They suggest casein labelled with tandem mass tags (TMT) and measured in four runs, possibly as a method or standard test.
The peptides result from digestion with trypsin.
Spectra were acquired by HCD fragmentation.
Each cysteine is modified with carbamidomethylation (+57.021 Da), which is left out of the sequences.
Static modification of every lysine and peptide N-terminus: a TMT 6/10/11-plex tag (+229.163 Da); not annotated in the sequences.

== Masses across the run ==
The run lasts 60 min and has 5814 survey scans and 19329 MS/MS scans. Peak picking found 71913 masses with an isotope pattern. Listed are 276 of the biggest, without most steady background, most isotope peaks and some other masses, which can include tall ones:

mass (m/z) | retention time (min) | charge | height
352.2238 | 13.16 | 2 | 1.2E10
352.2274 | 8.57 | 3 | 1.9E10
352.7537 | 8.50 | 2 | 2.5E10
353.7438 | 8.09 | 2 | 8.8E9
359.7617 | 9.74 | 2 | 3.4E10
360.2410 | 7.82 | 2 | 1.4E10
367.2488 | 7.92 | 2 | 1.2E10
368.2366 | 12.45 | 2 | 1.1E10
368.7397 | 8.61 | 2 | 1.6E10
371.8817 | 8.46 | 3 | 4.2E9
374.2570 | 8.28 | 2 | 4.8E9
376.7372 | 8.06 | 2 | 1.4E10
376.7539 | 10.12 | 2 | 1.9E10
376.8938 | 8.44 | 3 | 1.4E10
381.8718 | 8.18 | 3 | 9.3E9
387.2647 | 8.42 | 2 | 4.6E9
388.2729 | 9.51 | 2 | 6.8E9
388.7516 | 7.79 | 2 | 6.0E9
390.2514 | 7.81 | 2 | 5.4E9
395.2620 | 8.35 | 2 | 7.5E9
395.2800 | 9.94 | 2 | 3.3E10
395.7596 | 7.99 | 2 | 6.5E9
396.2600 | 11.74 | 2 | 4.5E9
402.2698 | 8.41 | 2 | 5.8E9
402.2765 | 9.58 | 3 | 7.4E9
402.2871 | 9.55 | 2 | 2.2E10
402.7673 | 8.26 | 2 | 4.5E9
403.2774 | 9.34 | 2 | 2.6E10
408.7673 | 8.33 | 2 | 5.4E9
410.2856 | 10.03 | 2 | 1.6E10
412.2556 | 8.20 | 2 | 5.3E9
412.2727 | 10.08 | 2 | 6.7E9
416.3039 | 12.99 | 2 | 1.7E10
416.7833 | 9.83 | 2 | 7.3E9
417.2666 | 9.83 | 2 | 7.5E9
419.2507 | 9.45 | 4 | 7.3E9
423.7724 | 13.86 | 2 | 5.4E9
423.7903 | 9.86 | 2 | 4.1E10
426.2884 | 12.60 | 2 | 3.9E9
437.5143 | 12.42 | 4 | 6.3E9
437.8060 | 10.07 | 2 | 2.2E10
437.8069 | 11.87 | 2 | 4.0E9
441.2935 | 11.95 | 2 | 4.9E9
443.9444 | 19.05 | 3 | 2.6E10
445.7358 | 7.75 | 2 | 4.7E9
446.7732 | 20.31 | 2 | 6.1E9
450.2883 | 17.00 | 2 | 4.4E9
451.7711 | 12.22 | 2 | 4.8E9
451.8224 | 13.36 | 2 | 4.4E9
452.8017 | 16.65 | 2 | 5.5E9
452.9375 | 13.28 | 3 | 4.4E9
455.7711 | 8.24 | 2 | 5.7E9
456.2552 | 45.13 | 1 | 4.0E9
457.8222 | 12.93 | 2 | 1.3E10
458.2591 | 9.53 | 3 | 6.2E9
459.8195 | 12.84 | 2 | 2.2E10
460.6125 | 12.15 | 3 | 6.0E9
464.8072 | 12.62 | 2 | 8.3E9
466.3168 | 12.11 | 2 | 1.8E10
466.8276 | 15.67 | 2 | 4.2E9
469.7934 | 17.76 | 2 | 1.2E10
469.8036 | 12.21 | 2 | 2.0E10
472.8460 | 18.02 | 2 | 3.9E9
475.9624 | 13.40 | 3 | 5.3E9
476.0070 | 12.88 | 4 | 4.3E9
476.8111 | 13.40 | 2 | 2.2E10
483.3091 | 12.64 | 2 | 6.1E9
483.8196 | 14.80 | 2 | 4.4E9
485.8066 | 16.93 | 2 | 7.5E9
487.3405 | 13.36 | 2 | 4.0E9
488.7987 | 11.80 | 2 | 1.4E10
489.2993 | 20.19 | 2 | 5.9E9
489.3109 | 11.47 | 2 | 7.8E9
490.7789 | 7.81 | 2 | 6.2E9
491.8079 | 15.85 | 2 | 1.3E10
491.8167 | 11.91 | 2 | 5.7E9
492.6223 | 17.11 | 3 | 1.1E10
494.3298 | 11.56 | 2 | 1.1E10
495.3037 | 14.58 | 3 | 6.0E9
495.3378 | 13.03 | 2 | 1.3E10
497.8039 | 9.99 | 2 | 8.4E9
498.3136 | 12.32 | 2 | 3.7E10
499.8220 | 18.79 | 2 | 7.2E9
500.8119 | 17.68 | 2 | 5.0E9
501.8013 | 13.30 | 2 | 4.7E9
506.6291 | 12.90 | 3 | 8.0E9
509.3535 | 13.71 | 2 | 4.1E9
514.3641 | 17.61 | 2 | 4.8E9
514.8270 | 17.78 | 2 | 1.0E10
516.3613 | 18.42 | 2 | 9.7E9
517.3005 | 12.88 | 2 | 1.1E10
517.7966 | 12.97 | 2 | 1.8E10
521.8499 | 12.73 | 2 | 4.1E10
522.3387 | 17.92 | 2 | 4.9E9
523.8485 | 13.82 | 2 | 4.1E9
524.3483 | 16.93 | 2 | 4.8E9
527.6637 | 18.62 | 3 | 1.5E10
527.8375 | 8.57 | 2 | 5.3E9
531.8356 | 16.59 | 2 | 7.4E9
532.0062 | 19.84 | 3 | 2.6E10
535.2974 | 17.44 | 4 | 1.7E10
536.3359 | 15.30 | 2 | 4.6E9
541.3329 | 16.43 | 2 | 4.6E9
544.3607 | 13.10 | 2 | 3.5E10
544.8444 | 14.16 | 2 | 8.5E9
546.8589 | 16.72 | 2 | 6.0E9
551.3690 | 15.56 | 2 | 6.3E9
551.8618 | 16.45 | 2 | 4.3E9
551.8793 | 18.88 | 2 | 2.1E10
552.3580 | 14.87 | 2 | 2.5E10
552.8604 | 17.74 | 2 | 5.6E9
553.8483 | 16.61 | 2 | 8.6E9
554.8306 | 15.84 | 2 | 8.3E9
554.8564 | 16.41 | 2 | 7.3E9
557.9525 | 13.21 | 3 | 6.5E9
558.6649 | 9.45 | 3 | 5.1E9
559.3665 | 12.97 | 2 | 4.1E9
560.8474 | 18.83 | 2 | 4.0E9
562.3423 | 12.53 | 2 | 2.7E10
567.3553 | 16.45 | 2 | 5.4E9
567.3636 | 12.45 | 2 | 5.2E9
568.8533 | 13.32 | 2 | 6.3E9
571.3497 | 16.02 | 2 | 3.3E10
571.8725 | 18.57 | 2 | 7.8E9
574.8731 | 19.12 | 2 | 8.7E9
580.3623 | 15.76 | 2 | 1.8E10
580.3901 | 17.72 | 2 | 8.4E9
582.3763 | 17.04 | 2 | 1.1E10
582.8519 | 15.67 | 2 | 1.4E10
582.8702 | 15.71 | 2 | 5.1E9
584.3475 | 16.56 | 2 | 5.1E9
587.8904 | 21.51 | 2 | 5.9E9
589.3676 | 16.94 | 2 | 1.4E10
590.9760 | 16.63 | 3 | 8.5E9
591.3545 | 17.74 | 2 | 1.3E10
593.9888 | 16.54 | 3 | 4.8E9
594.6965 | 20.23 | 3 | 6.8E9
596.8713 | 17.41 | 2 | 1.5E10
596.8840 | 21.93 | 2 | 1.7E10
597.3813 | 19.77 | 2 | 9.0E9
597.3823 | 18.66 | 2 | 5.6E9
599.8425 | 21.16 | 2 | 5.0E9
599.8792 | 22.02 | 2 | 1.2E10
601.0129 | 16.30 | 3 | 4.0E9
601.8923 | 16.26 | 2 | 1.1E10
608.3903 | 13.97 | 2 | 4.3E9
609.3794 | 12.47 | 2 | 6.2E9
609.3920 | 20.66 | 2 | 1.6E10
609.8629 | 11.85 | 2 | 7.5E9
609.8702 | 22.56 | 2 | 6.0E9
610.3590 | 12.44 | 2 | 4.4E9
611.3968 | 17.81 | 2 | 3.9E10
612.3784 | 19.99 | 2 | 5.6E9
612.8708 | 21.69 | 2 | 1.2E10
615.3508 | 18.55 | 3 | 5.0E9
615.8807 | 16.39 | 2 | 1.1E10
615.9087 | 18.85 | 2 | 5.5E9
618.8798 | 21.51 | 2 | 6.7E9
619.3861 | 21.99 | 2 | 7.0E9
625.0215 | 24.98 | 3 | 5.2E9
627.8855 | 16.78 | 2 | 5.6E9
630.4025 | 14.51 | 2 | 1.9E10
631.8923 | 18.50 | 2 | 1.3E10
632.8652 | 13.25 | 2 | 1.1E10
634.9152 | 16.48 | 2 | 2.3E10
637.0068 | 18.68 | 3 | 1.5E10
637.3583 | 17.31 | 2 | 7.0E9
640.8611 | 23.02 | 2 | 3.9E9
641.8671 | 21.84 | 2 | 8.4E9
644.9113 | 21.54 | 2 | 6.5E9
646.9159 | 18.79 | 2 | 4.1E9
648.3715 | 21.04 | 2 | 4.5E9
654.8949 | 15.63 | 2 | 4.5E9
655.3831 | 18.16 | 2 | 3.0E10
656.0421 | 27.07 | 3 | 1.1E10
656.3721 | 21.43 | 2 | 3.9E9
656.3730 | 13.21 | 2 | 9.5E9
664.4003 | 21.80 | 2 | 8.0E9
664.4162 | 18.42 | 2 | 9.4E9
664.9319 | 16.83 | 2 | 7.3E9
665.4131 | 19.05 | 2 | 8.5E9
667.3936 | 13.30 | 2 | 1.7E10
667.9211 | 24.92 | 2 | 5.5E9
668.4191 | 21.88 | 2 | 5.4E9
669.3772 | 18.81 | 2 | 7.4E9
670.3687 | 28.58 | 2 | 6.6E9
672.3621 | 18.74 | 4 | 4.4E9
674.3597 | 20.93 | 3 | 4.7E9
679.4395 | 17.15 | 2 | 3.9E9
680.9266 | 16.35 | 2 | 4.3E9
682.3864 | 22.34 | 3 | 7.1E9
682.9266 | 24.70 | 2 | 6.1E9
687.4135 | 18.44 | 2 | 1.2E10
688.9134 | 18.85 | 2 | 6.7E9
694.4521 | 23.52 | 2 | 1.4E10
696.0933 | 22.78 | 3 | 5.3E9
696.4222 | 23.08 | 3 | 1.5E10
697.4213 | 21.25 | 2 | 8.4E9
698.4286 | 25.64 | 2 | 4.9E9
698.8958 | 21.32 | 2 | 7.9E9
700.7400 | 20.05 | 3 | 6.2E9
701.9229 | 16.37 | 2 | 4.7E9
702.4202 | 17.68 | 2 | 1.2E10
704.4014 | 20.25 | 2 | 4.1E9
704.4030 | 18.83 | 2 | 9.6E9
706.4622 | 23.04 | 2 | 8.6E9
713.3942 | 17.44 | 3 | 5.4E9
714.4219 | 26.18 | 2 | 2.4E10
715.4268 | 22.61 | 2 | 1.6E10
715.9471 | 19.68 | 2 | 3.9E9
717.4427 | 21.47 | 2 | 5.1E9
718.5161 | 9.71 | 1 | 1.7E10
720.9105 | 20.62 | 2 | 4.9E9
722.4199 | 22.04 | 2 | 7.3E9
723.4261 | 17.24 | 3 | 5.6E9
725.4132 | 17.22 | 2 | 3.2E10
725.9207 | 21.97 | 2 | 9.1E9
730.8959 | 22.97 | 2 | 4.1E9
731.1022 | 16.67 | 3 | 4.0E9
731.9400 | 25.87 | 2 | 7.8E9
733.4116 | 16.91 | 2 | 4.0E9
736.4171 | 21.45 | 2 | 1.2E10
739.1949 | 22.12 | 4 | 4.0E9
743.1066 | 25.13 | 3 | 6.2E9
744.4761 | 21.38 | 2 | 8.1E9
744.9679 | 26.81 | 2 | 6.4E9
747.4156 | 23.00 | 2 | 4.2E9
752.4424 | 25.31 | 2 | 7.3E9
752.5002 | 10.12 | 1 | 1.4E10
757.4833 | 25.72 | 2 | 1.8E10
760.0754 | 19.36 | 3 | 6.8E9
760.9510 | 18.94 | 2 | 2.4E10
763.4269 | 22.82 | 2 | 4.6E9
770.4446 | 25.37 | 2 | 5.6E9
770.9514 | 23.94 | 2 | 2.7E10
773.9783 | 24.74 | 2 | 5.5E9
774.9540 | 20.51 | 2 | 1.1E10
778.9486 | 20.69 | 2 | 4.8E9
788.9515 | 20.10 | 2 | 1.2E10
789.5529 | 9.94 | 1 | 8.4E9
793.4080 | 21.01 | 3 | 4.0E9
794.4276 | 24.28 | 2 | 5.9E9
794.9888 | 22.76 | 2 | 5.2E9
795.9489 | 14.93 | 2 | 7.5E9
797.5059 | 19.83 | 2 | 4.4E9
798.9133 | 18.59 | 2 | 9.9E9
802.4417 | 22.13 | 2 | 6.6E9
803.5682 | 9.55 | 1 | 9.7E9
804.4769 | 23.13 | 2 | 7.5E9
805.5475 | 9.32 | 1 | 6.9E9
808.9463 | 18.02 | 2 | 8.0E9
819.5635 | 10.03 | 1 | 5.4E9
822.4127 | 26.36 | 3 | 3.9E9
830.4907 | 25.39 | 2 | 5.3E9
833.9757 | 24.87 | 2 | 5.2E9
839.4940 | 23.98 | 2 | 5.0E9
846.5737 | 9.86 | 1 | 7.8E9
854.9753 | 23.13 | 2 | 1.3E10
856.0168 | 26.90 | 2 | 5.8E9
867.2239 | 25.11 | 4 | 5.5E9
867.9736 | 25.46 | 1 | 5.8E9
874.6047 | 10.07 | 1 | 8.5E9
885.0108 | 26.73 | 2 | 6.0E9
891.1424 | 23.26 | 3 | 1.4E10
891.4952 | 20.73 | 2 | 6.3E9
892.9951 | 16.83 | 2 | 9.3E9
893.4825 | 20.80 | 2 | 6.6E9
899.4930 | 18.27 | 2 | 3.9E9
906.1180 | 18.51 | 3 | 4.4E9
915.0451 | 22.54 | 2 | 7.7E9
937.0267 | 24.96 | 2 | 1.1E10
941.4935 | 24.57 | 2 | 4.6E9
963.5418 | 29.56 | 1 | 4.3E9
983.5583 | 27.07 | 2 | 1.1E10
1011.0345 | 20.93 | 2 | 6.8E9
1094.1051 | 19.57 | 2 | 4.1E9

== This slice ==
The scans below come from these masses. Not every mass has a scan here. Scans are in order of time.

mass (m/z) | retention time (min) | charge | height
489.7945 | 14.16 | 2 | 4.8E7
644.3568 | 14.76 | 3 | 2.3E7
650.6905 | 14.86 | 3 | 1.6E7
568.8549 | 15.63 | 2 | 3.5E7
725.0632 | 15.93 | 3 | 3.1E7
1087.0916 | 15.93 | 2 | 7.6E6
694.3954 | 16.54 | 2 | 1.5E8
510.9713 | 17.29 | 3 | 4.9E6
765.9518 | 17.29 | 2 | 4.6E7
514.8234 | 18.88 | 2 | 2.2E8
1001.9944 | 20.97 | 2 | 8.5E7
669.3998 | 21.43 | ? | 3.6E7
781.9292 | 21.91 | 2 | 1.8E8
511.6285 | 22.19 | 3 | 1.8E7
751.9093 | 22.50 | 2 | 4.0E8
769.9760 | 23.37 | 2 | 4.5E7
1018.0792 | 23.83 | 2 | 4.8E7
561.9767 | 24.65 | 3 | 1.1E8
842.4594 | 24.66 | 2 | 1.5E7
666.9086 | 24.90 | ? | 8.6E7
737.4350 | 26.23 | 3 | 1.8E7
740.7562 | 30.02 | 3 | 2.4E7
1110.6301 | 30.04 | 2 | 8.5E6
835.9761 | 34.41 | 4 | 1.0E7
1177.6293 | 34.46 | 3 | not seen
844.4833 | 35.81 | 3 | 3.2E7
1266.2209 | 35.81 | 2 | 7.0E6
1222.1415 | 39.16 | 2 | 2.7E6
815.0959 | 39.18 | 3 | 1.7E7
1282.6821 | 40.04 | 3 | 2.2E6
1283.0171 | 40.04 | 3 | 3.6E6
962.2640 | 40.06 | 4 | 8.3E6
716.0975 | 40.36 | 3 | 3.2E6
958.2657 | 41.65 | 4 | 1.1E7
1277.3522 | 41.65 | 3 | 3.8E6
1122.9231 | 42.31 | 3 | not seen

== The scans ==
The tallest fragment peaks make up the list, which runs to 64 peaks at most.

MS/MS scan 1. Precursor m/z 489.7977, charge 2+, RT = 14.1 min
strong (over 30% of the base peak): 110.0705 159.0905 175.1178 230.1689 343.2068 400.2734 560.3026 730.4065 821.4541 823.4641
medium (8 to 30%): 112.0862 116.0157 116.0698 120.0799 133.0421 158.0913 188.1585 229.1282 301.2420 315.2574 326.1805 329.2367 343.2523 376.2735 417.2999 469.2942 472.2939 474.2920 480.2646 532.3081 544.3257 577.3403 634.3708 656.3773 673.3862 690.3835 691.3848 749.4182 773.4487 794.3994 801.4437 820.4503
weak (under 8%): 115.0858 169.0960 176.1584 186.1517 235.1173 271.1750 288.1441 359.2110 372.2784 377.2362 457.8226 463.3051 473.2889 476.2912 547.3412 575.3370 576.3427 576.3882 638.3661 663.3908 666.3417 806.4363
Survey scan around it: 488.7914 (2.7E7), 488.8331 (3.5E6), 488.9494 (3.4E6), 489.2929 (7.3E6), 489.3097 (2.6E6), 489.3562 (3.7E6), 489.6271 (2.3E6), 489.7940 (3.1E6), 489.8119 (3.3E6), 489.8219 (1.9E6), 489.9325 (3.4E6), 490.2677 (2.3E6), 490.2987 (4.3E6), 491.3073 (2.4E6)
Rank 1: VAFSVAR (confidence 90%); VAFSAVR (confidence 5%)
Matched peaks for the leading candidate:
175.1178	y1
329.2367	b1
400.2734	b2
547.3412	b3
634.3708	b4
158.0913	y1-NH3
229.1282	y2-NH3
301.2420	a1
372.2784	a2
112.0862	R-NH3 immonium
120.0799	F immonium
230.1689	intact tag

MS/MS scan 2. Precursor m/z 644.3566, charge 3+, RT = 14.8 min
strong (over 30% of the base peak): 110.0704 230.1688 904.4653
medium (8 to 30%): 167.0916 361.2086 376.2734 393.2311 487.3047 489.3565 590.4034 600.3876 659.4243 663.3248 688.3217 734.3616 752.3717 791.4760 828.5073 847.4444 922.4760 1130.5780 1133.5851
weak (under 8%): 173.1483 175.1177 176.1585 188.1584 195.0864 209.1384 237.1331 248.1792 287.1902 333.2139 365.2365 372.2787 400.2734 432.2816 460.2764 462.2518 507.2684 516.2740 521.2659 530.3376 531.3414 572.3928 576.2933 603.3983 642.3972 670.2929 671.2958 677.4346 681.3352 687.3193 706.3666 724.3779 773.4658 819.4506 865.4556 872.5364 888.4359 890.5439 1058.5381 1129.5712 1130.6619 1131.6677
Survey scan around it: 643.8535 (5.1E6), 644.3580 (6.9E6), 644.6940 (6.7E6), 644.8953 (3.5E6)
Rank 1: not identified

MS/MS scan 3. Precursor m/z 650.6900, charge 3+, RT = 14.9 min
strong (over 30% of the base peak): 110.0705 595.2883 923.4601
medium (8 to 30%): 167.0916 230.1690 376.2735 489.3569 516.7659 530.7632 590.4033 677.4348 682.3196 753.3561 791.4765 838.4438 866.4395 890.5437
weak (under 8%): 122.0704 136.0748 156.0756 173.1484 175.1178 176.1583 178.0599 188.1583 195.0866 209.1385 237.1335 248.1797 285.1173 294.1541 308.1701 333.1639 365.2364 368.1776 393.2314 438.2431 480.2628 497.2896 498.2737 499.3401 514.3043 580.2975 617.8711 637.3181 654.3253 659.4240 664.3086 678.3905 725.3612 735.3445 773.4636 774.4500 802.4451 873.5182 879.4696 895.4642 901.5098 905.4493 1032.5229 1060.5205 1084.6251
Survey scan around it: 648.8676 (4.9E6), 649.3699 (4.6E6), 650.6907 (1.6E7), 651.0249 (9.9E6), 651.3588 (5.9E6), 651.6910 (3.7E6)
Rank 1: YSN[Deamidated]SALGHVNSTIK (confidence 99%)
Matched peaks:
376.2735	y1
489.3569	y2
590.4033	y3
677.4348	y4
791.4765	y5
890.5437	y6
514.3043	y7^2
1084.6251	y8
678.3905	y11^2
393.2314	b1
480.2628	b2
595.2883	b3
682.3196	b4
753.3561	b5
866.4395	b6
923.4601	b7
1060.5205	b8
530.7632	b8^2
580.2975	b9^2
637.3181	b10^2
659.4240	y4-H2O
773.4636	y5-H2O
774.4500	y5-NH3
873.5182	y6-NH3
664.3086	b4-H2O
735.3445	b5-H2O
905.4493	b7-H2O
365.2364	a1
654.3253	a4
725.3612	a5
838.4438	a6
895.4642	a7
1032.5229	a8
167.0916	internal-GH-CO
195.0866	internal-GH
209.1385	internal-HV-CO
237.1335	internal-HV
294.1541	internal-GHV
308.1701	internal-LGH
110.0705	H immonium
136.0748	Y immonium
230.1690	intact tag

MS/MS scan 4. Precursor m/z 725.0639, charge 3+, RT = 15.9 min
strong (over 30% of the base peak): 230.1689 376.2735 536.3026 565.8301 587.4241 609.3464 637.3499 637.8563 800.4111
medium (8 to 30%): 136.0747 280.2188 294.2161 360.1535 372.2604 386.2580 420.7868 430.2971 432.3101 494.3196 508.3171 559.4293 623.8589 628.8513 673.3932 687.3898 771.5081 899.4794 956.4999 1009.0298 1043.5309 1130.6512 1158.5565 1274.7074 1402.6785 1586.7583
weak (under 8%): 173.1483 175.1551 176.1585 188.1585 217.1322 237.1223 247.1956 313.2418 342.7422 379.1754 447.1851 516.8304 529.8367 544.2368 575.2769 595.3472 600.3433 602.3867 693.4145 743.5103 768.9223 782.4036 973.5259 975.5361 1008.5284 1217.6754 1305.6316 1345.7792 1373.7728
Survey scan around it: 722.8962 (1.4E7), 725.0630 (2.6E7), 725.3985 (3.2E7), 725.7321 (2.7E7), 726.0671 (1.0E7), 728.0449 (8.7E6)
Rank 1: KPSPFDSGVYTCK (confidence 99%)
Matched peaks:
376.2735	y1
536.3026	y2
637.3499	y3
800.4111	y4
899.4794	y5
956.4999	y6
1043.5309	y7
1158.5565	y8
1305.6316	y9
1402.6785	y10
1586.7583	y12
587.4241	b1
294.2161	b1^2
342.7422	b2^2
771.5081	b3
386.2580	b3^2
508.3171	b5^2
1130.6512	b6
565.8301	b6^2
1217.6754	b7
609.3464	b7^2
1274.7074	b8
637.8563	b8^2
1373.7728	b9
687.3898	b9^2
768.9223	b10^2
782.4036	y4-H2O
600.3433	b7-H2O^2
628.8513	b8-H2O^2
559.4293	a1
743.5103	a3
1345.7792	a9
360.1535	internal-PFD
447.1851	internal-SPFD
544.2368	internal-PSPFD
136.0747	Y immonium
230.1689	intact tag

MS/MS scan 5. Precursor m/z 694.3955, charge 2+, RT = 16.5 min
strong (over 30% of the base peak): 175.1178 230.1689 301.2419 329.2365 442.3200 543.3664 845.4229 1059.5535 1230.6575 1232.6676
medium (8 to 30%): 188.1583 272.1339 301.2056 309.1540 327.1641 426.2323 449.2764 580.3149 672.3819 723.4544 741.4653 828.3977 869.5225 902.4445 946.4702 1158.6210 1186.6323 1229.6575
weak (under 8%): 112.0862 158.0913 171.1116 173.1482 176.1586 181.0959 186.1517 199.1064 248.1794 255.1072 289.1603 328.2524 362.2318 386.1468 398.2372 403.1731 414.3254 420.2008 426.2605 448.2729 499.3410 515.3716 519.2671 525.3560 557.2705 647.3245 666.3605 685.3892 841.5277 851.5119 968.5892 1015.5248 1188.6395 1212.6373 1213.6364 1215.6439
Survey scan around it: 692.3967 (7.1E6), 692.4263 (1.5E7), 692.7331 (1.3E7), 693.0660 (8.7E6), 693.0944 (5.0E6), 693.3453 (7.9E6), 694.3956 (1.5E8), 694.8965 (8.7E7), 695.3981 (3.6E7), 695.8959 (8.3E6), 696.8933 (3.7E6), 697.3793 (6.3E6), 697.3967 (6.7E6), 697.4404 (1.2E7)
Rank 1: VLTPTQVMNR (confidence 99%)
Matched peaks:
175.1178	y1
289.1603	y2
420.2008	y3
519.2671	y4
647.3245	y5
845.4229	y7
946.4702	y8
1059.5535	y9
329.2365	b1
442.3200	b2
543.3664	b3
741.4653	b5
869.5225	b6
968.5892	b7
158.0913	y1-NH3
272.1339	y2-NH3
403.1731	y3-NH3
828.3977	y7-NH3
525.3560	b3-H2O
723.4544	b5-H2O
851.5119	b6-H2O
301.2419	a1
414.3254	a2
515.3716	a3
841.5277	a6
685.3892	precursor-H2O^2
171.1116	internal-TP-CO
181.0959	internal-TP-H2O
199.1064	internal-TP
309.1540	internal-PTQ-H2O
327.1641	internal-PTQ
426.2323	internal-PTQV
557.2705	internal-PTQVM
112.0862	R-NH3 immonium
230.1689	intact tag

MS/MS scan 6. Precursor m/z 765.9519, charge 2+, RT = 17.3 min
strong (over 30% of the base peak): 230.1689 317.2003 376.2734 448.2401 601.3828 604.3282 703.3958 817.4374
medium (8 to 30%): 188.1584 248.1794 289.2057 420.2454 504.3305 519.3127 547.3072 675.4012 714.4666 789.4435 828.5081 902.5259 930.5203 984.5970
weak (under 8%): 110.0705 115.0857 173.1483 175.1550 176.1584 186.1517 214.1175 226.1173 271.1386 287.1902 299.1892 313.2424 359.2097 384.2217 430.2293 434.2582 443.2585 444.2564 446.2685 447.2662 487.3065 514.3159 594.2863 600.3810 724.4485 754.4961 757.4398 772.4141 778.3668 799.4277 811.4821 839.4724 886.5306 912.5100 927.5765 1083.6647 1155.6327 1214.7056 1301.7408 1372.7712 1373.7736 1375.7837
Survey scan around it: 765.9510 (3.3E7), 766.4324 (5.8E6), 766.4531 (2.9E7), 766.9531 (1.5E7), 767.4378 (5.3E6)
Rank 1: SMVGVNLPQK (confidence 99%)
Matched peaks:
376.2734	y1
504.3305	y2
601.3828	y3
714.4666	y4
828.5081	y5
927.5765	y6
984.5970	y7
1083.6647	y8
1214.7056	y9
317.2003	b1
448.2401	b2
547.3072	b3
604.3282	b4
703.3958	b5
817.4374	b6
930.5203	b7
1155.6327	b9
487.3065	y2-NH3
811.4821	y5-NH3
430.2293	b2-H2O
799.4277	b6-H2O
912.5100	b7-H2O
289.2057	a1
420.2454	a2
519.3127	a3
675.4012	a5
789.4435	a6
902.5259	a7
757.4398	precursor-NH3^2
214.1175	internal-VN
226.1173	internal-PQ
271.1386	internal-GVN
384.2217	internal-GVNL
230.1689	intact tag

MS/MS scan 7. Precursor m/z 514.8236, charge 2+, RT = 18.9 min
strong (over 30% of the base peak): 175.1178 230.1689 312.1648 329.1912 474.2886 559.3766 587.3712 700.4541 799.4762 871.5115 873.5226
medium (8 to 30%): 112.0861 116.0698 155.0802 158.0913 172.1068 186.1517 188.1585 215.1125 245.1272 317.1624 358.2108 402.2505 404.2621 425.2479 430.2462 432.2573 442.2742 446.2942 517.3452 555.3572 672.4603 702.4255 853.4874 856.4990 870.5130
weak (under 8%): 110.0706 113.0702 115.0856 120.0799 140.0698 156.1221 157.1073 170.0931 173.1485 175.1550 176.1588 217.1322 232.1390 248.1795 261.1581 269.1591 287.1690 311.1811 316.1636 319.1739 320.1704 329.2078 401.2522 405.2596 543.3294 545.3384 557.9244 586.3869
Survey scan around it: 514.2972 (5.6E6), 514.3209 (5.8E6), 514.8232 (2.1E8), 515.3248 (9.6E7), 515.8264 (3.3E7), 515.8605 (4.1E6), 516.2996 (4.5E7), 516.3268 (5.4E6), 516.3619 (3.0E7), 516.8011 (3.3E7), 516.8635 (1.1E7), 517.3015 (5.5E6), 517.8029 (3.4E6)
Rank 1: PFIIPGR (confidence 90%)
Matched peaks:
175.1178	y1
232.1390	y2
329.1912	y3
442.2742	y4
555.3572	y5
702.4255	y6
474.2886	b2
587.3712	b3
700.4541	b4
157.1073	y1-H2O
158.0913	y1-NH3
215.1125	y2-NH3
311.1811	y3-H2O
312.1648	y3-NH3
425.2479	y4-NH3
446.2942	a2
559.3766	a3
672.4603	a4
155.0802	internal-PG
261.1581	internal-FI
112.0861	R-NH3 immonium
120.0799	F immonium
230.1689	intact tag

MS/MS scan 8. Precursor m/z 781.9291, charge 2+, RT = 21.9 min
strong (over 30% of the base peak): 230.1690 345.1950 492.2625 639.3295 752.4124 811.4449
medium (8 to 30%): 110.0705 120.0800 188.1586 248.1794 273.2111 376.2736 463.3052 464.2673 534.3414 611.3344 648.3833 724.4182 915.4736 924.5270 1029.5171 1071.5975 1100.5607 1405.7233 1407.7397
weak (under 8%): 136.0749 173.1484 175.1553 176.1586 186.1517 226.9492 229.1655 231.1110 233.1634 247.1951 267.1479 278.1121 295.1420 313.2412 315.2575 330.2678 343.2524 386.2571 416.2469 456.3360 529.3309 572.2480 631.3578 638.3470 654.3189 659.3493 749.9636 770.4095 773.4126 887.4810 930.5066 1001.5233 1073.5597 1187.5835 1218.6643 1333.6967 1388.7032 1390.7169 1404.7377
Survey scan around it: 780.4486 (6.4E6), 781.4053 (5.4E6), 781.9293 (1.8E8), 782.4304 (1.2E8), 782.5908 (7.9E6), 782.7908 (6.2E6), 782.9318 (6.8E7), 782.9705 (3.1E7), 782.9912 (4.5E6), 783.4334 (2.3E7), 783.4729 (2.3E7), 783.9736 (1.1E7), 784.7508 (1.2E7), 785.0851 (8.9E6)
Rank 1: DFFLYNASK (confidence 99%)
Matched peaks:
376.2736	y1
463.3052	y2
534.3414	y3
648.3833	y4
811.4449	y5
924.5270	y6
1071.5975	y7
1218.6643	y8
345.1950	b1
492.2625	b2
639.3295	b3
752.4124	b4
915.4736	b5
1029.5171	b6
1100.5607	b7
1187.5835	b8
631.3578	y4-NH3
464.2673	a2
611.3344	a3
724.4182	a4
887.4810	a5
1001.5233	a6
773.4126	precursor-NH3^2
267.1479	internal-FF-CO
278.1121	internal-YN
295.1420	internal-FF
120.0800	F immonium
136.0749	Y immonium
230.1690	intact tag

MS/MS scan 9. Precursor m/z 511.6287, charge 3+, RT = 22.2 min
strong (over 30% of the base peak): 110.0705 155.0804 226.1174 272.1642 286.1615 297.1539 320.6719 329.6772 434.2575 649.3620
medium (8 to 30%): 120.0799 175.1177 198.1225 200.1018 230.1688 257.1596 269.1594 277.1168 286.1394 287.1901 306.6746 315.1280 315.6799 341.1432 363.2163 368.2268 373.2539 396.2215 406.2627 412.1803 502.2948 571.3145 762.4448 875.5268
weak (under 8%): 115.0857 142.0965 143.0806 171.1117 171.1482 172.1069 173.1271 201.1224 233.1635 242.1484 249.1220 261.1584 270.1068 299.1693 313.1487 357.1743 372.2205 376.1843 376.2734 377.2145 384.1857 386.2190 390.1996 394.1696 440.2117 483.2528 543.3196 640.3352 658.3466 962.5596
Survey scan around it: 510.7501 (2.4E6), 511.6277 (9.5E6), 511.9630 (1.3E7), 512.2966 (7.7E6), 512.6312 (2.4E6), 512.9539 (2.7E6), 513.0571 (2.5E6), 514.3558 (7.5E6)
Rank 1: GFHSLIFEVVR (confidence 99%)
Matched peaks:
175.1177	y1
373.2539	y3
502.2948	y4
649.3620	y5
762.4448	y6
875.5268	y7
962.5596	y8
287.1901	b1
434.2575	b2
571.3145	b3
286.1615	b3^2
658.3466	b4
329.6772	b4^2
386.2190	b5^2
257.1596	y2-NH3
640.3352	b4-H2O
320.6719	b4-H2O^2
377.2145	b5-H2O^2
406.2627	a2
543.3196	a3
173.1271	internal-SL-CO
201.1224	internal-SL
233.1635	internal-IF-CO
249.1220	internal-FE-CO
261.1584	internal-IF
277.1168	internal-FE
376.1843	internal-FEV
390.1996	internal-IFE
110.0705	H immonium
120.0799	F immonium
230.1688	intact tag

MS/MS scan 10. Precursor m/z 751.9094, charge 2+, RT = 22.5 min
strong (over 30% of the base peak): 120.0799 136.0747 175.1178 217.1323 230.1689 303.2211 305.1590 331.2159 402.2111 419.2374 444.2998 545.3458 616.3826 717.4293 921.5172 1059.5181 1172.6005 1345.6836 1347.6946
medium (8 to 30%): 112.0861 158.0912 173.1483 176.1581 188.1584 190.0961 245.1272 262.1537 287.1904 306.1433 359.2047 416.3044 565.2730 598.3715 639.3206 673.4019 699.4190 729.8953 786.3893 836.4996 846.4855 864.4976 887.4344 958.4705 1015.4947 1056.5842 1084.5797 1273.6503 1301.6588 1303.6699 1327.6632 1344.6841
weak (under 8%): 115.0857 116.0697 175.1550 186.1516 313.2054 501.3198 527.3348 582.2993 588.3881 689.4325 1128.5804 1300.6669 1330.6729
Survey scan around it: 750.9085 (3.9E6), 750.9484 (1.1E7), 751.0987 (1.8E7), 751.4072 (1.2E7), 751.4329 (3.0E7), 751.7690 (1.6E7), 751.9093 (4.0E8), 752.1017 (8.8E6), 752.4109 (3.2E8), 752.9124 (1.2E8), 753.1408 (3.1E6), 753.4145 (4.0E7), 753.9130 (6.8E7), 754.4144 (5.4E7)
Rank 1: TITATFGYPFR (confidence 99%)
Matched peaks:
175.1178	y1
419.2374	y3
582.2993	y4
639.3206	y5
786.3893	y6
887.4344	y7
958.4705	y8
1059.5181	y9
1172.6005	y10
331.2159	b1
444.2998	b2
545.3458	b3
616.3826	b4
717.4293	b5
864.4976	b6
921.5172	b7
1084.5797	b8
158.0912	y1-NH3
305.1590	y2-NH3
402.2111	y3-NH3
565.2730	y4-NH3
527.3348	b3-H2O
598.3715	b4-H2O
699.4190	b5-H2O
846.4855	b6-H2O
303.2211	a1
416.3044	a2
588.3881	a4
689.4325	a5
836.4996	a6
1056.5842	a8
217.1323	internal-PF-CO
245.1272	internal-PF
306.1433	internal-TFG
112.0861	R-NH3 immonium
120.0799	F immonium
136.0747	Y immonium
230.1689	intact tag

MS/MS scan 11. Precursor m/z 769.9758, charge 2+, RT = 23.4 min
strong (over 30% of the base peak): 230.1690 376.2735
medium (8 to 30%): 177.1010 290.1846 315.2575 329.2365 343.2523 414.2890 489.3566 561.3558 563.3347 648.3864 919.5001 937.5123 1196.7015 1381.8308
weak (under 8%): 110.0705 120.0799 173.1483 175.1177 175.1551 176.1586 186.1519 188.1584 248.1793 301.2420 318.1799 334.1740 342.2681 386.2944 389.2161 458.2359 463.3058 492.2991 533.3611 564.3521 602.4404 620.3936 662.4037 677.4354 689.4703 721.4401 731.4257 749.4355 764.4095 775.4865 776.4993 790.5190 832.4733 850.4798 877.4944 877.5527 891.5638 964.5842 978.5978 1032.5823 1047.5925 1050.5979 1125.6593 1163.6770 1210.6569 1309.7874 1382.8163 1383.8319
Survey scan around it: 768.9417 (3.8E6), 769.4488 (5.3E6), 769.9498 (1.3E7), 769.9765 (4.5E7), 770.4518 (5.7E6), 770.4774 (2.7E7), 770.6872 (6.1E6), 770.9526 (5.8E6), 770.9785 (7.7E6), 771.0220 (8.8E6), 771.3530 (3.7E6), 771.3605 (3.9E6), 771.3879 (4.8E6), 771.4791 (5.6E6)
Rank 1: IAFSTTSLLK (confidence 99%)
Matched peaks:
376.2735	y1
489.3566	y2
602.4404	y3
689.4703	y4
790.5190	y5
891.5638	y6
978.5978	y7
1125.6593	y8
563.3347	y8^2
1196.7015	y9
343.2523	b1
414.2890	b2
561.3558	b3
648.3864	b4
749.4355	b5
850.4798	b6
937.5123	b7
1050.5979	b8
1163.6770	b9
731.4257	b5-H2O
832.4733	b6-H2O
919.5001	b7-H2O
1032.5823	b8-H2O
315.2575	a1
386.2944	a2
533.3611	a3
620.3936	a4
721.4401	a5
120.0799	F immonium
230.1690	intact tag

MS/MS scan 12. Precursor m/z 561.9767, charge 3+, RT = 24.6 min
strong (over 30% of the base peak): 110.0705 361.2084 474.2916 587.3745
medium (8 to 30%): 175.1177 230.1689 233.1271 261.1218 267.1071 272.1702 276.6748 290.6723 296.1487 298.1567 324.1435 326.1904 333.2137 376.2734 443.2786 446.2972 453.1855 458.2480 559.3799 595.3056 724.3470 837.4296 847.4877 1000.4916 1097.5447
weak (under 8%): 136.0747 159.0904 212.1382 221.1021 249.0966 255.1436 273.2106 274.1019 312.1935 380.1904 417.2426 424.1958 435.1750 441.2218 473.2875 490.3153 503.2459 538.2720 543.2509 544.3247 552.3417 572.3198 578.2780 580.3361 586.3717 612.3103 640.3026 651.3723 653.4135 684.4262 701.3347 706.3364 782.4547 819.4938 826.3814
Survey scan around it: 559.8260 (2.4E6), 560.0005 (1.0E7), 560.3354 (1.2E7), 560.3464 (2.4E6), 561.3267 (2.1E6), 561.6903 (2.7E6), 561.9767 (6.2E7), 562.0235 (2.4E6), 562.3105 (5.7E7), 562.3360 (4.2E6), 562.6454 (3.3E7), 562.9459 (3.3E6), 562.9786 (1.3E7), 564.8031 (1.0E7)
Rank 1: MLIPYIEHWPR (confidence 99%)
Matched peaks:
175.1177	y1
272.1702	y2
458.2480	y3
595.3056	y4
298.1567	y4^2
724.3470	y5
837.4296	y6
1000.4916	y7
1097.5447	y8
361.2084	b1
474.2916	b2
587.3745	b3
684.4262	b4
847.4877	b5
255.1436	y2-NH3
441.2218	y3-NH3
578.2780	y4-NH3
706.3364	y5-H2O
333.2137	a1
446.2972	a2
559.3799	a3
819.4938	a5
233.1271	internal-PY-CO
249.0966	internal-EH-H2O
261.1218	internal-PY
267.1071	internal-EH
296.1487	internal-HW-CO
324.1435	internal-HW
380.1904	internal-IEH
435.1750	internal-EHW-H2O
453.1855	internal-EHW
503.2459	internal-PYIE
543.2509	internal-YIEH
640.3026	internal-PYIEH
826.3814	internal-PYIEHW
110.0705	H immonium
136.0747	Y immonium
159.0904	W immonium
230.1689	intact tag

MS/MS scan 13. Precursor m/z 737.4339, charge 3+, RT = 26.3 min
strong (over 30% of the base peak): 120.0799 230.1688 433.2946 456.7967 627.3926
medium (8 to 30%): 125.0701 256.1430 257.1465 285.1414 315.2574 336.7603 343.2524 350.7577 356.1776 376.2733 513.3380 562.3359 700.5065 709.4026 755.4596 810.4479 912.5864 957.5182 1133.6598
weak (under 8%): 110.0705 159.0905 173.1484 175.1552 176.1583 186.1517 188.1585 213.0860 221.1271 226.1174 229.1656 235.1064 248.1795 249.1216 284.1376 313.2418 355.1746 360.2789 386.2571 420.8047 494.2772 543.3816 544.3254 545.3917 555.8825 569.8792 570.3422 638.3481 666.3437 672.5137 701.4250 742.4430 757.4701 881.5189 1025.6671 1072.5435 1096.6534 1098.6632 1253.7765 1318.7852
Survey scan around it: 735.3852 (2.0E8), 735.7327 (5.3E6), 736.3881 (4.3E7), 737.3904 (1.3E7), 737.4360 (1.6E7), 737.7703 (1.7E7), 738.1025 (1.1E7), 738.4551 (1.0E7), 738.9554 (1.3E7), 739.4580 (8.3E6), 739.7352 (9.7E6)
Rank 1: LKPDLLDFTFEGK (confidence 99%)
Matched peaks:
376.2733	y1
433.2946	y2
562.3359	y3
709.4026	y4
810.4479	y5
957.5182	y6
1072.5435	y7
343.2524	b1
700.5065	b2
350.7577	b2^2
912.5864	b4
456.7967	b4^2
1025.6671	b5
513.3380	b5^2
569.8792	b6^2
1253.7765	b7
627.3926	b7^2
544.3254	y3-H2O
742.4430	b9-H2O^2
315.2574	a1
672.5137	a2
213.0860	internal-PD
221.1271	internal-FT-CO
249.1216	internal-FT
570.3422	internal-KPD
120.0799	F immonium
230.1688	intact tag

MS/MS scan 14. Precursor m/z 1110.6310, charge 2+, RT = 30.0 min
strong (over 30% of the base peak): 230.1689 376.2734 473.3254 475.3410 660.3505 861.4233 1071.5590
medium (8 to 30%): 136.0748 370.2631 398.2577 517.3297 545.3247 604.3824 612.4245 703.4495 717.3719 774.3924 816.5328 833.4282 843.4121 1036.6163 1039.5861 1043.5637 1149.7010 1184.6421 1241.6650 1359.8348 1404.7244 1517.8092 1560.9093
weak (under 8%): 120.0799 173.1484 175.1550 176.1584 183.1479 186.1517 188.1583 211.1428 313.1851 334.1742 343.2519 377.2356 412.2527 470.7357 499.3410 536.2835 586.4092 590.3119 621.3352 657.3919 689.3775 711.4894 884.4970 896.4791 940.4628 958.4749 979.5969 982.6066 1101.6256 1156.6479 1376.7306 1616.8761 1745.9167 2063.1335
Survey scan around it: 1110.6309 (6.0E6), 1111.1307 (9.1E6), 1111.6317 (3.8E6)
Rank 1: PAFDGGSPIIGYLVEVK (confidence 99%)
Matched peaks:
376.2734	y1
475.3410	y2
604.3824	y3
703.4495	y4
816.5328	y5
979.5969	y6
1036.6163	y7
1149.7010	y8
1359.8348	y10
1560.9093	y13
398.2577	b2
545.3247	b3
660.3505	b4
717.3719	b5
774.3924	b6
861.4233	b7
958.4749	b8
1071.5590	b9
1184.6421	b10
1241.6650	b11
1404.7244	b12
1517.8092	b13
1616.8761	b14
1745.9167	b15
843.4121	b7-H2O
940.4628	b8-H2O
370.2631	a2
517.3297	a3
689.3775	a5
833.4282	a7
1043.5637	a9
1156.6479	a10
1376.7306	a12
1101.6256	precursor-H2O^2
183.1479	internal-PI-CO
211.1428	internal-PI
334.1742	internal-IGY
657.3919	internal-PIIGYL
120.0799	F immonium
136.0748	Y immonium
230.1689	intact tag

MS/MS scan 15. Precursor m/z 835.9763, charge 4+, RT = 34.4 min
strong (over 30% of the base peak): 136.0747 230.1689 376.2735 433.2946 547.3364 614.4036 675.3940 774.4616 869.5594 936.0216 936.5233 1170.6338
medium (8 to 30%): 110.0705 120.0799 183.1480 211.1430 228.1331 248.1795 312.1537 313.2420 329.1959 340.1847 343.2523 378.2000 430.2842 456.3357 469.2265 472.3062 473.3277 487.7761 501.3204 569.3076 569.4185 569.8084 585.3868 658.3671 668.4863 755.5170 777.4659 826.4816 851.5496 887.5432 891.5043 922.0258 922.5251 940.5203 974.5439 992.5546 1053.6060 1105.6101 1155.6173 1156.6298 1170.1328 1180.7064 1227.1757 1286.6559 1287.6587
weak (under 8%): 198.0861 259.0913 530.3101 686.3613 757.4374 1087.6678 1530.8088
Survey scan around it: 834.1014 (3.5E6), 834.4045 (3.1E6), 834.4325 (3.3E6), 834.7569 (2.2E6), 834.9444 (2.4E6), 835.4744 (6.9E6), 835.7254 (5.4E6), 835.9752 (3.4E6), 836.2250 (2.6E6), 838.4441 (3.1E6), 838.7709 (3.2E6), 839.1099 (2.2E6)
Rank 1: unidentified

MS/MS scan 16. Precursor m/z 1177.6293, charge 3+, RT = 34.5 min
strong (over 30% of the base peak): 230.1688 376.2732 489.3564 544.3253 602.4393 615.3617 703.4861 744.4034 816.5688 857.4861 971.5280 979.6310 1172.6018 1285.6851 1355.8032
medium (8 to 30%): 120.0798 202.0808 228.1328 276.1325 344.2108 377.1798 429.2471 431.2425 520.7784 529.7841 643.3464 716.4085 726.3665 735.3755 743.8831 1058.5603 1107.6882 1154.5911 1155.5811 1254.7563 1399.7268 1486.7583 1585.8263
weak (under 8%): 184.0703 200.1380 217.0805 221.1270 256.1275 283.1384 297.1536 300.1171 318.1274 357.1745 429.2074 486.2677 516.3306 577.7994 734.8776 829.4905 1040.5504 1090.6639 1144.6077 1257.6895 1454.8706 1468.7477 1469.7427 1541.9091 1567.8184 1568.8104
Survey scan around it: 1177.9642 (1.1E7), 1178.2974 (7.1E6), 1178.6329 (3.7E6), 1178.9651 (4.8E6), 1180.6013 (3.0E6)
Rank 1: NSIAELNSNINSVSETSSVTFQYLTLLK (confidence 99%)
Matched peaks:
376.2732	y1
489.3564	y2
602.4393	y3
703.4861	y4
816.5688	y5
979.6310	y6
1107.6882	y7
1254.7563	y8
1355.8032	y9
1454.8706	y10
1541.9091	y11
344.2108	b1
431.2425	b2
544.3253	b3
615.3617	b4
744.4034	b5
857.4861	b6
971.5280	b7
1058.5603	b8
1172.6018	b9
1285.6851	b10
1399.7268	b11
1486.7583	b12
1585.8263	b13
1090.6639	y7-NH3
1040.5504	b8-H2O
1154.5911	b9-H2O
1155.5811	b9-NH3
1468.7477	b12-H2O
1469.7427	b12-NH3
1567.8184	b13-H2O
1568.8104	b13-NH3
516.3306	a3
716.4085	a5
829.4905	a6
1144.6077	a9
1257.6895	a10
184.0703	internal-NS-H2O
200.1380	internal-LN-CO
202.0808	internal-NS
217.0805	internal-SE
228.1328	internal-LN
276.1325	internal-FQ
300.1171	internal-SET-H2O
318.1274	internal-SET
357.1745	internal-ELN
377.1798	internal-TFQ
429.2074	internal-LNSN
120.0798	F immonium
230.1688	intact tag

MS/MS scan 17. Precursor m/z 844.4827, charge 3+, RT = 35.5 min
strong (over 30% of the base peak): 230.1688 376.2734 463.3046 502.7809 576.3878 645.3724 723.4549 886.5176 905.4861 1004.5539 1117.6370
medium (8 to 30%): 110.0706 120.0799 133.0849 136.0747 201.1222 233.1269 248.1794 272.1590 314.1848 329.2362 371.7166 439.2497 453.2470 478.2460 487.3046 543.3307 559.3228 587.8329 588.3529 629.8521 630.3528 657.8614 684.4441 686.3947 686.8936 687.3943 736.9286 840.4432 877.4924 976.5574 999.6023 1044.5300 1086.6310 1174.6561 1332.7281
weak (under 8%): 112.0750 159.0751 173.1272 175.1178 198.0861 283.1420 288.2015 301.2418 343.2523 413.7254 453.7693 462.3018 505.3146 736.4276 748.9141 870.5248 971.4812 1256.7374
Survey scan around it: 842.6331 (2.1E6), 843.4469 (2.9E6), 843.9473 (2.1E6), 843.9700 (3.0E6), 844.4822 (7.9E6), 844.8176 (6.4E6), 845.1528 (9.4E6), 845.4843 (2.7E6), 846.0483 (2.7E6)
Rank 1: TGVTGPYVLGTGLSLYFLSK (confidence 99%)
Matched peaks:
376.2734	y1
463.3046	y2
576.3878	y3
723.4549	y4
886.5176	y5
999.6023	y6
1086.6310	y7
1256.7374	y9
487.3046	b3
588.3529	b4
645.3724	b5
905.4861	b7
1004.5539	b8
1117.6370	b9
1174.6561	b10
1332.7281	b12
877.4924	a7
976.5574	a8
159.0751	internal-TG
173.1272	internal-VT-CO
201.1222	internal-VT
272.1590	internal-LGT
120.0799	F immonium
136.0747	Y immonium
230.1688	intact tag

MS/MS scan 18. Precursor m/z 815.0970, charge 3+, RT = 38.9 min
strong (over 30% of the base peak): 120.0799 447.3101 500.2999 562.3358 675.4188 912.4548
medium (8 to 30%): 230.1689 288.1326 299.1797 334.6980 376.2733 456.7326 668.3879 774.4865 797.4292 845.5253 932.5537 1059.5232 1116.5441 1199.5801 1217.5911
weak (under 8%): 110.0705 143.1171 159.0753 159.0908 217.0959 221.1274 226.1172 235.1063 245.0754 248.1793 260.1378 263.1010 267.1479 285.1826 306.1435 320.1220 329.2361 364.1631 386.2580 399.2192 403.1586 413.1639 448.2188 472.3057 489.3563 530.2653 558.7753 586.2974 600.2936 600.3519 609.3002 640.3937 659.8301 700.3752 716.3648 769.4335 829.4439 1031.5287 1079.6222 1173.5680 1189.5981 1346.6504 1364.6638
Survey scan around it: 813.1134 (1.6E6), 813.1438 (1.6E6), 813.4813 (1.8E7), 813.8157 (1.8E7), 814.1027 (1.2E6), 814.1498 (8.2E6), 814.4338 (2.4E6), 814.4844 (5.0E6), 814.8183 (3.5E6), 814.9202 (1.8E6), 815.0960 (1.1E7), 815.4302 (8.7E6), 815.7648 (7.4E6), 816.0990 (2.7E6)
Rank 1: VGNPAEDFGTFFSAVIDAK (confidence 99%)
Matched peaks:
376.2733	y1
447.3101	y2
562.3358	y3
675.4188	y4
774.4865	y5
845.5253	y6
932.5537	y7
1079.6222	y8
329.2361	b1
386.2580	b2
500.2999	b3
668.3879	b5
797.4292	b6
912.4548	b7
1059.5232	b8
1116.5441	b9
1217.5911	b10
1364.6638	b11
1199.5801	b10-H2O
1346.6504	b11-H2O
472.3057	a3
640.3937	a5
769.4335	a6
1031.5287	a8
1189.5981	a10
159.0753	internal-GT
217.0959	internal-FS-H2O
235.1063	internal-FS
245.0754	internal-ED
263.1010	internal-DF
288.1326	internal-FGT-H2O
306.1435	internal-FGT
320.1220	internal-DFG
399.2192	internal-AVID
413.1639	internal-PAED
120.0799	F immonium
230.1689	intact tag

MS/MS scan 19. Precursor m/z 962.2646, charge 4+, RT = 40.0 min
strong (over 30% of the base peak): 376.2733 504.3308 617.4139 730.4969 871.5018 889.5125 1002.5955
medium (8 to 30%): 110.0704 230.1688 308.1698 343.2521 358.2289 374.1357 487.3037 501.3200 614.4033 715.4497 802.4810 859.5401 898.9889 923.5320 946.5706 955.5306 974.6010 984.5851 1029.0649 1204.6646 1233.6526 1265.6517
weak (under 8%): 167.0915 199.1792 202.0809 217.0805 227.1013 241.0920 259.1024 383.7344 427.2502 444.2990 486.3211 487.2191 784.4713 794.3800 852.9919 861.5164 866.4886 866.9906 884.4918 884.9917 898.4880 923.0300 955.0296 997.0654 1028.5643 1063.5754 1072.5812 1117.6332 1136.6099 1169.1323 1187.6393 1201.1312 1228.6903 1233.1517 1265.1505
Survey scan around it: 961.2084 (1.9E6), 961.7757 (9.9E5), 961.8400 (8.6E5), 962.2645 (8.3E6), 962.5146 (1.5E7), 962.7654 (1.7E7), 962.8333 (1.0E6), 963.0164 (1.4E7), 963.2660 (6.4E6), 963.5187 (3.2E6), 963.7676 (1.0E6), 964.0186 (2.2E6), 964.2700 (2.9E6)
Rank 1: LTGLTSSIPEM[Oxidation]ILGHLFSQEELSGNSELIQK (confidence 99%)
Matched peaks:
376.2733	y1
504.3308	y2
617.4139	y3
730.4969	y4
859.5401	y5
946.5706	y6
1117.6332	y8
1204.6646	y9
343.2521	b1
444.2990	b2
501.3200	b3
614.4033	b4
715.4497	b5
802.4810	b6
889.5125	b7
1002.5955	b8
1228.6903	b10
898.4880	b15^2
955.0296	b16^2
1028.5643	b17^2
1265.1505	b21^2
486.3211	y2-H2O
487.3037	y2-NH3
1187.6393	y9-NH3
784.4713	b6-H2O
871.5018	b7-H2O
984.5851	b8-H2O
861.5164	a7
974.6010	a8
202.0809	internal-NS
217.0805	internal-SE
227.1013	internal-PE
241.0920	internal-SGN-H2O
259.1024	internal-SGN
308.1698	internal-LGH
374.1357	internal-PEM[Oxidation]
487.2191	internal-IPEM[Oxidation]
110.0704	H immonium
230.1688	intact tag
898.9889	b15^2 M+1
955.5306	b16^2 M+1
1029.0649	b17^2 M+1
1265.6517	b21^2 M+1

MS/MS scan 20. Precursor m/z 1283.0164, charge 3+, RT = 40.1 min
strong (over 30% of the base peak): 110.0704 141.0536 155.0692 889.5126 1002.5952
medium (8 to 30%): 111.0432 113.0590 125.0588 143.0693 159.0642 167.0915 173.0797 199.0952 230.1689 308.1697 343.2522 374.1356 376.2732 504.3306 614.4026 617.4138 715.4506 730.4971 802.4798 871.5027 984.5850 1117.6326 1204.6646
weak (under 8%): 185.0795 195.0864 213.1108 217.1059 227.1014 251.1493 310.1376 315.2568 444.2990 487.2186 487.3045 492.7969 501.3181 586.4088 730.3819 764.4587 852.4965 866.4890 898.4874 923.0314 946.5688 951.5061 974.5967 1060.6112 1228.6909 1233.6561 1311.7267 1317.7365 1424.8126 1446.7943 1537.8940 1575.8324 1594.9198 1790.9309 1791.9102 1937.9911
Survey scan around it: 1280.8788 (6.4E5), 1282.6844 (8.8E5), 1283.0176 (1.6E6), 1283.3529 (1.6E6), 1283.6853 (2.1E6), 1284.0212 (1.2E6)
Rank 1: LTGLTSSIPEM[Oxidation]ILGHLFSQEELSGNSELIQK with an M+1 precursor (confidence 80%); LTGLTSSIPEMILGH[Oxidation]LFSQEELSGNSELIQK with an M+1 precursor (confidence 15%)
Matched peaks for the leading candidate:
376.2732	y1
504.3306	y2
617.4138	y3
730.4971	y4
946.5688	y6
1060.6112	y7
1117.6326	y8
1204.6646	y9
1317.7365	y10
1446.7943	y11
1575.8324	y12
1790.9309	y14
1937.9911	y15
343.2522	b1
444.2990	b2
501.3181	b3
614.4026	b4
715.4506	b5
802.4798	b6
889.5126	b7
1002.5952	b8
1228.6909	b10
898.4874	b15^2
487.3045	y2-NH3
871.5027	b7-H2O
984.5850	b8-H2O
1311.7267	b11-CH4SO
1424.8126	b12-CH4SO
1537.8940	b13-CH4SO
1594.9198	b14-CH4SO
315.2568	a1
586.4088	a4
974.5967	a8
167.0915	internal-GH-CO
195.0864	internal-GH
227.1014	internal-PE
251.1493	internal-HL
308.1697	internal-LGH
374.1356	internal-PEM[Oxidation]
487.2186	internal-IPEM[Oxidation]
110.0704	H immonium
230.1689	intact tag

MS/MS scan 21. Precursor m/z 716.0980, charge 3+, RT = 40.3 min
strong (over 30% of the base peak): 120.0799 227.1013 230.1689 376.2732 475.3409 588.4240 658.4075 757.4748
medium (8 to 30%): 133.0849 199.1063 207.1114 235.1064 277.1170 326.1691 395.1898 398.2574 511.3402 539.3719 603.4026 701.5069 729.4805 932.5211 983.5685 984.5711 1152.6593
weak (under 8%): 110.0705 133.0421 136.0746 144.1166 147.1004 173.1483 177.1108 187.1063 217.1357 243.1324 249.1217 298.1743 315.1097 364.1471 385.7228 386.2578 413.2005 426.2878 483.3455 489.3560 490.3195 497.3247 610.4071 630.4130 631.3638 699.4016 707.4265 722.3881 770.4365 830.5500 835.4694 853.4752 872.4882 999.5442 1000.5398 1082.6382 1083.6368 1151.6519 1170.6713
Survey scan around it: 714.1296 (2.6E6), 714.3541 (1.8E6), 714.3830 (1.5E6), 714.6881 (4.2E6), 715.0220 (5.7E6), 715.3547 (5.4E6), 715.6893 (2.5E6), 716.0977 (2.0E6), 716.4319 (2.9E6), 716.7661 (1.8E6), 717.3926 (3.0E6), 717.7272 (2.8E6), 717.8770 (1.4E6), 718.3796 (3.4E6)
Rank 1: PALFVPEVSFELLVK (confidence 99%)
Matched peaks:
376.2732	y1
475.3409	y2
588.4240	y3
701.5069	y4
830.5500	y5
398.2574	b2
511.3402	b3
658.4075	b4
757.4748	b5
983.5685	b7
1082.6382	b8
1151.6519	b9-H2O
483.3455	a3
630.4130	a4
729.4805	a5
187.1063	internal-VS
199.1063	internal-PE-CO
207.1114	internal-SF-CO
227.1013	internal-PE
235.1064	internal-SF
243.1324	internal-EL
249.1217	internal-FE-CO
277.1170	internal-FE
326.1691	internal-VPE
364.1471	internal-SFE
413.2005	internal-PEVS
120.0799	F immonium
230.1689	intact tag
984.5711	b7 M+1
1083.6368	b8 M+1

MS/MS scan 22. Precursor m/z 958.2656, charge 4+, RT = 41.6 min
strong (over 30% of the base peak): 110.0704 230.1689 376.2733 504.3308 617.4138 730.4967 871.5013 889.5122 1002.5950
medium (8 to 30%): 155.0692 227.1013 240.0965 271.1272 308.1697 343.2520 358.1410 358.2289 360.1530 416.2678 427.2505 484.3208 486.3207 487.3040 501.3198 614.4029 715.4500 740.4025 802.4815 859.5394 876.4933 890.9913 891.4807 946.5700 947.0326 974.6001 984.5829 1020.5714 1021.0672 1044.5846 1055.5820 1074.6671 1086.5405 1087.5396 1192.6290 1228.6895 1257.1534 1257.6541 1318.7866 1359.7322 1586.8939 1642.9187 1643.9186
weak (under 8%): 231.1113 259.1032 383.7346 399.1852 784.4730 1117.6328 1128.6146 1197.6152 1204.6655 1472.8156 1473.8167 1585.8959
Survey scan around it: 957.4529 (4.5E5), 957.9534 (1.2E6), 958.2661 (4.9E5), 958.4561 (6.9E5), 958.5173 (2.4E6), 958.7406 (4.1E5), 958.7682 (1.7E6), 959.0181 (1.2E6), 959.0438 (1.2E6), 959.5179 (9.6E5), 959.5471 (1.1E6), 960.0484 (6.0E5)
Relative to scan 19, this peptide measures about 16.00 Da lighter. Shared peaks include scan 19's y1, y2, y3, y4, y5, y6, y8 and y9. Moved by the same mass, divided by the ion's charge: that scan's b16^2 to 947.0326, b17^2 to 1020.5714, b21^2 to 1257.1534.
Rank 1: LTGLTSSIPEMILGHLFSQEELSGNSELIQK (confidence 99%)
Matched peaks:
376.2733	y1
504.3308	y2
617.4138	y3
730.4967	y4
859.5394	y5
946.5700	y6
1117.6328	y8
1204.6655	y9
343.2520	b1
501.3198	b3
614.4029	b4
715.4500	b5
802.4815	b6
889.5122	b7
1002.5950	b8
1228.6895	b10
1359.7322	b11
1472.8156	b12
1585.8959	b13
1642.9187	b14
947.0326	b16^2
1020.5714	b17^2
1192.6290	b20^2
1257.1534	b21^2
486.3207	y2-H2O
487.3040	y2-NH3
784.4730	b6-H2O
871.5013	b7-H2O
984.5829	b8-H2O
974.6001	a8
227.1013	internal-PE
259.1032	internal-SGN
308.1697	internal-LGH
358.1410	internal-PEM
110.0704	H immonium
230.1689	intact tag
1021.0672	b17^2 M+1
1473.8167	b12 M+1
1586.8939	b13 M+1
1643.9186	b14 M+1

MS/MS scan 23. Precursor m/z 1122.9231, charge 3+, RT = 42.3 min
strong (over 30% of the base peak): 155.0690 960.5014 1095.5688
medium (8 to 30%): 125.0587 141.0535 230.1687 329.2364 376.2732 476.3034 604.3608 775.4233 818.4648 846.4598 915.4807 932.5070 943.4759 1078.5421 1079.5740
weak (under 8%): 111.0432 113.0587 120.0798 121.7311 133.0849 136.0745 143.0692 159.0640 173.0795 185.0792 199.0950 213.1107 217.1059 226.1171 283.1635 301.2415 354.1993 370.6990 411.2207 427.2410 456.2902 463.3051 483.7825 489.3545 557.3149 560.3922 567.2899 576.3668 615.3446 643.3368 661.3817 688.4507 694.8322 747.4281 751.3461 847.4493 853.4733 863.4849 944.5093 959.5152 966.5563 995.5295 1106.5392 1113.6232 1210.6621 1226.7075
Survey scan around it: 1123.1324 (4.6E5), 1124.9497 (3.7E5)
Rank 1: GPQMPLIFLYVVDTCIEDEDLQALK with an M+1 precursor (confidence 90%)
Matched peaks:
376.2732	y1
489.3545	y2
560.3922	y3
688.4507	y4
643.3368	b4
853.4733	b6
966.5563	b7
1113.6232	b8
1226.7075	b9
615.3446	a4
120.0798	F immonium
136.0745	Y immonium
230.1687	intact tag

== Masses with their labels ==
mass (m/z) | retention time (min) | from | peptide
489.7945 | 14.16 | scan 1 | VAFSVAR
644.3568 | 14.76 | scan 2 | no label
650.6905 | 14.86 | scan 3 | YSN[Deamidated]SALGHVNSTIK
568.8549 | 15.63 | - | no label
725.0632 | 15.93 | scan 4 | KPSPFDSGVYTCK
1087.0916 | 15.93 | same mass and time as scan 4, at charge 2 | KPSPFDSGVYTCK
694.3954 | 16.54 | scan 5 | VLTPTQVMNR
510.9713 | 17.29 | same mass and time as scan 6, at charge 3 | SMVGVNLPQK
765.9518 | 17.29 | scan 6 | SMVGVNLPQK
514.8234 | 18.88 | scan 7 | PFIIPGR
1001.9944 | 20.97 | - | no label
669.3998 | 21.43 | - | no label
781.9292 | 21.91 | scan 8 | DFFLYNASK
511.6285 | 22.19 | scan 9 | GFHSLIFEVVR
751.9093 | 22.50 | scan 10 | TITATFGYPFR
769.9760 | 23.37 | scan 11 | IAFSTTSLLK
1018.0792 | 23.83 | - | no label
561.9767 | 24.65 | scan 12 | MLIPYIEHWPR
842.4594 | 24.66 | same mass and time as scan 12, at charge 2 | MLIPYIEHWPR
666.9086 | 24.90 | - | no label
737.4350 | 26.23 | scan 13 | LKPDLLDFTFEGK
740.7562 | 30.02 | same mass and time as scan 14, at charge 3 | PAFDGGSPIIGYLVEVK
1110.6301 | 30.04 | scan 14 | PAFDGGSPIIGYLVEVK
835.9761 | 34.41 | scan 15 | no label
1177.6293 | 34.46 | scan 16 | NSIAELNSNINSVSETSSVTFQYLTLLK
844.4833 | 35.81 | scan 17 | TGVTGPYVLGTGLSLYFLSK
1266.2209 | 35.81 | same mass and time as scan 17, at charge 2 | TGVTGPYVLGTGLSLYFLSK
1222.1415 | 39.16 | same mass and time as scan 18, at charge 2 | VGNPAEDFGTFFSAVIDAK
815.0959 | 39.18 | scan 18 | VGNPAEDFGTFFSAVIDAK
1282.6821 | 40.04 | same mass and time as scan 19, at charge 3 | LTGLTSSIPEM[Oxidation]ILGHLFSQEELSGNSELIQK
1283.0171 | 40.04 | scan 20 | LTGLTSSIPEM[Oxidation]ILGHLFSQEELSGNSELIQK with an M+1 precursor (site uncertain)
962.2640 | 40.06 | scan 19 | LTGLTSSIPEM[Oxidation]ILGHLFSQEELSGNSELIQK
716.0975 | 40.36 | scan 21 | PALFVPEVSFELLVK
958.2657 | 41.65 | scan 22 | LTGLTSSIPEMILGHLFSQEELSGNSELIQK
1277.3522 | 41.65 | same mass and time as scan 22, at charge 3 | LTGLTSSIPEMILGHLFSQEELSGNSELIQK
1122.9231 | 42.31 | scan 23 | GPQMPLIFLYVVDTCIEDEDLQALK with an M+1 precursor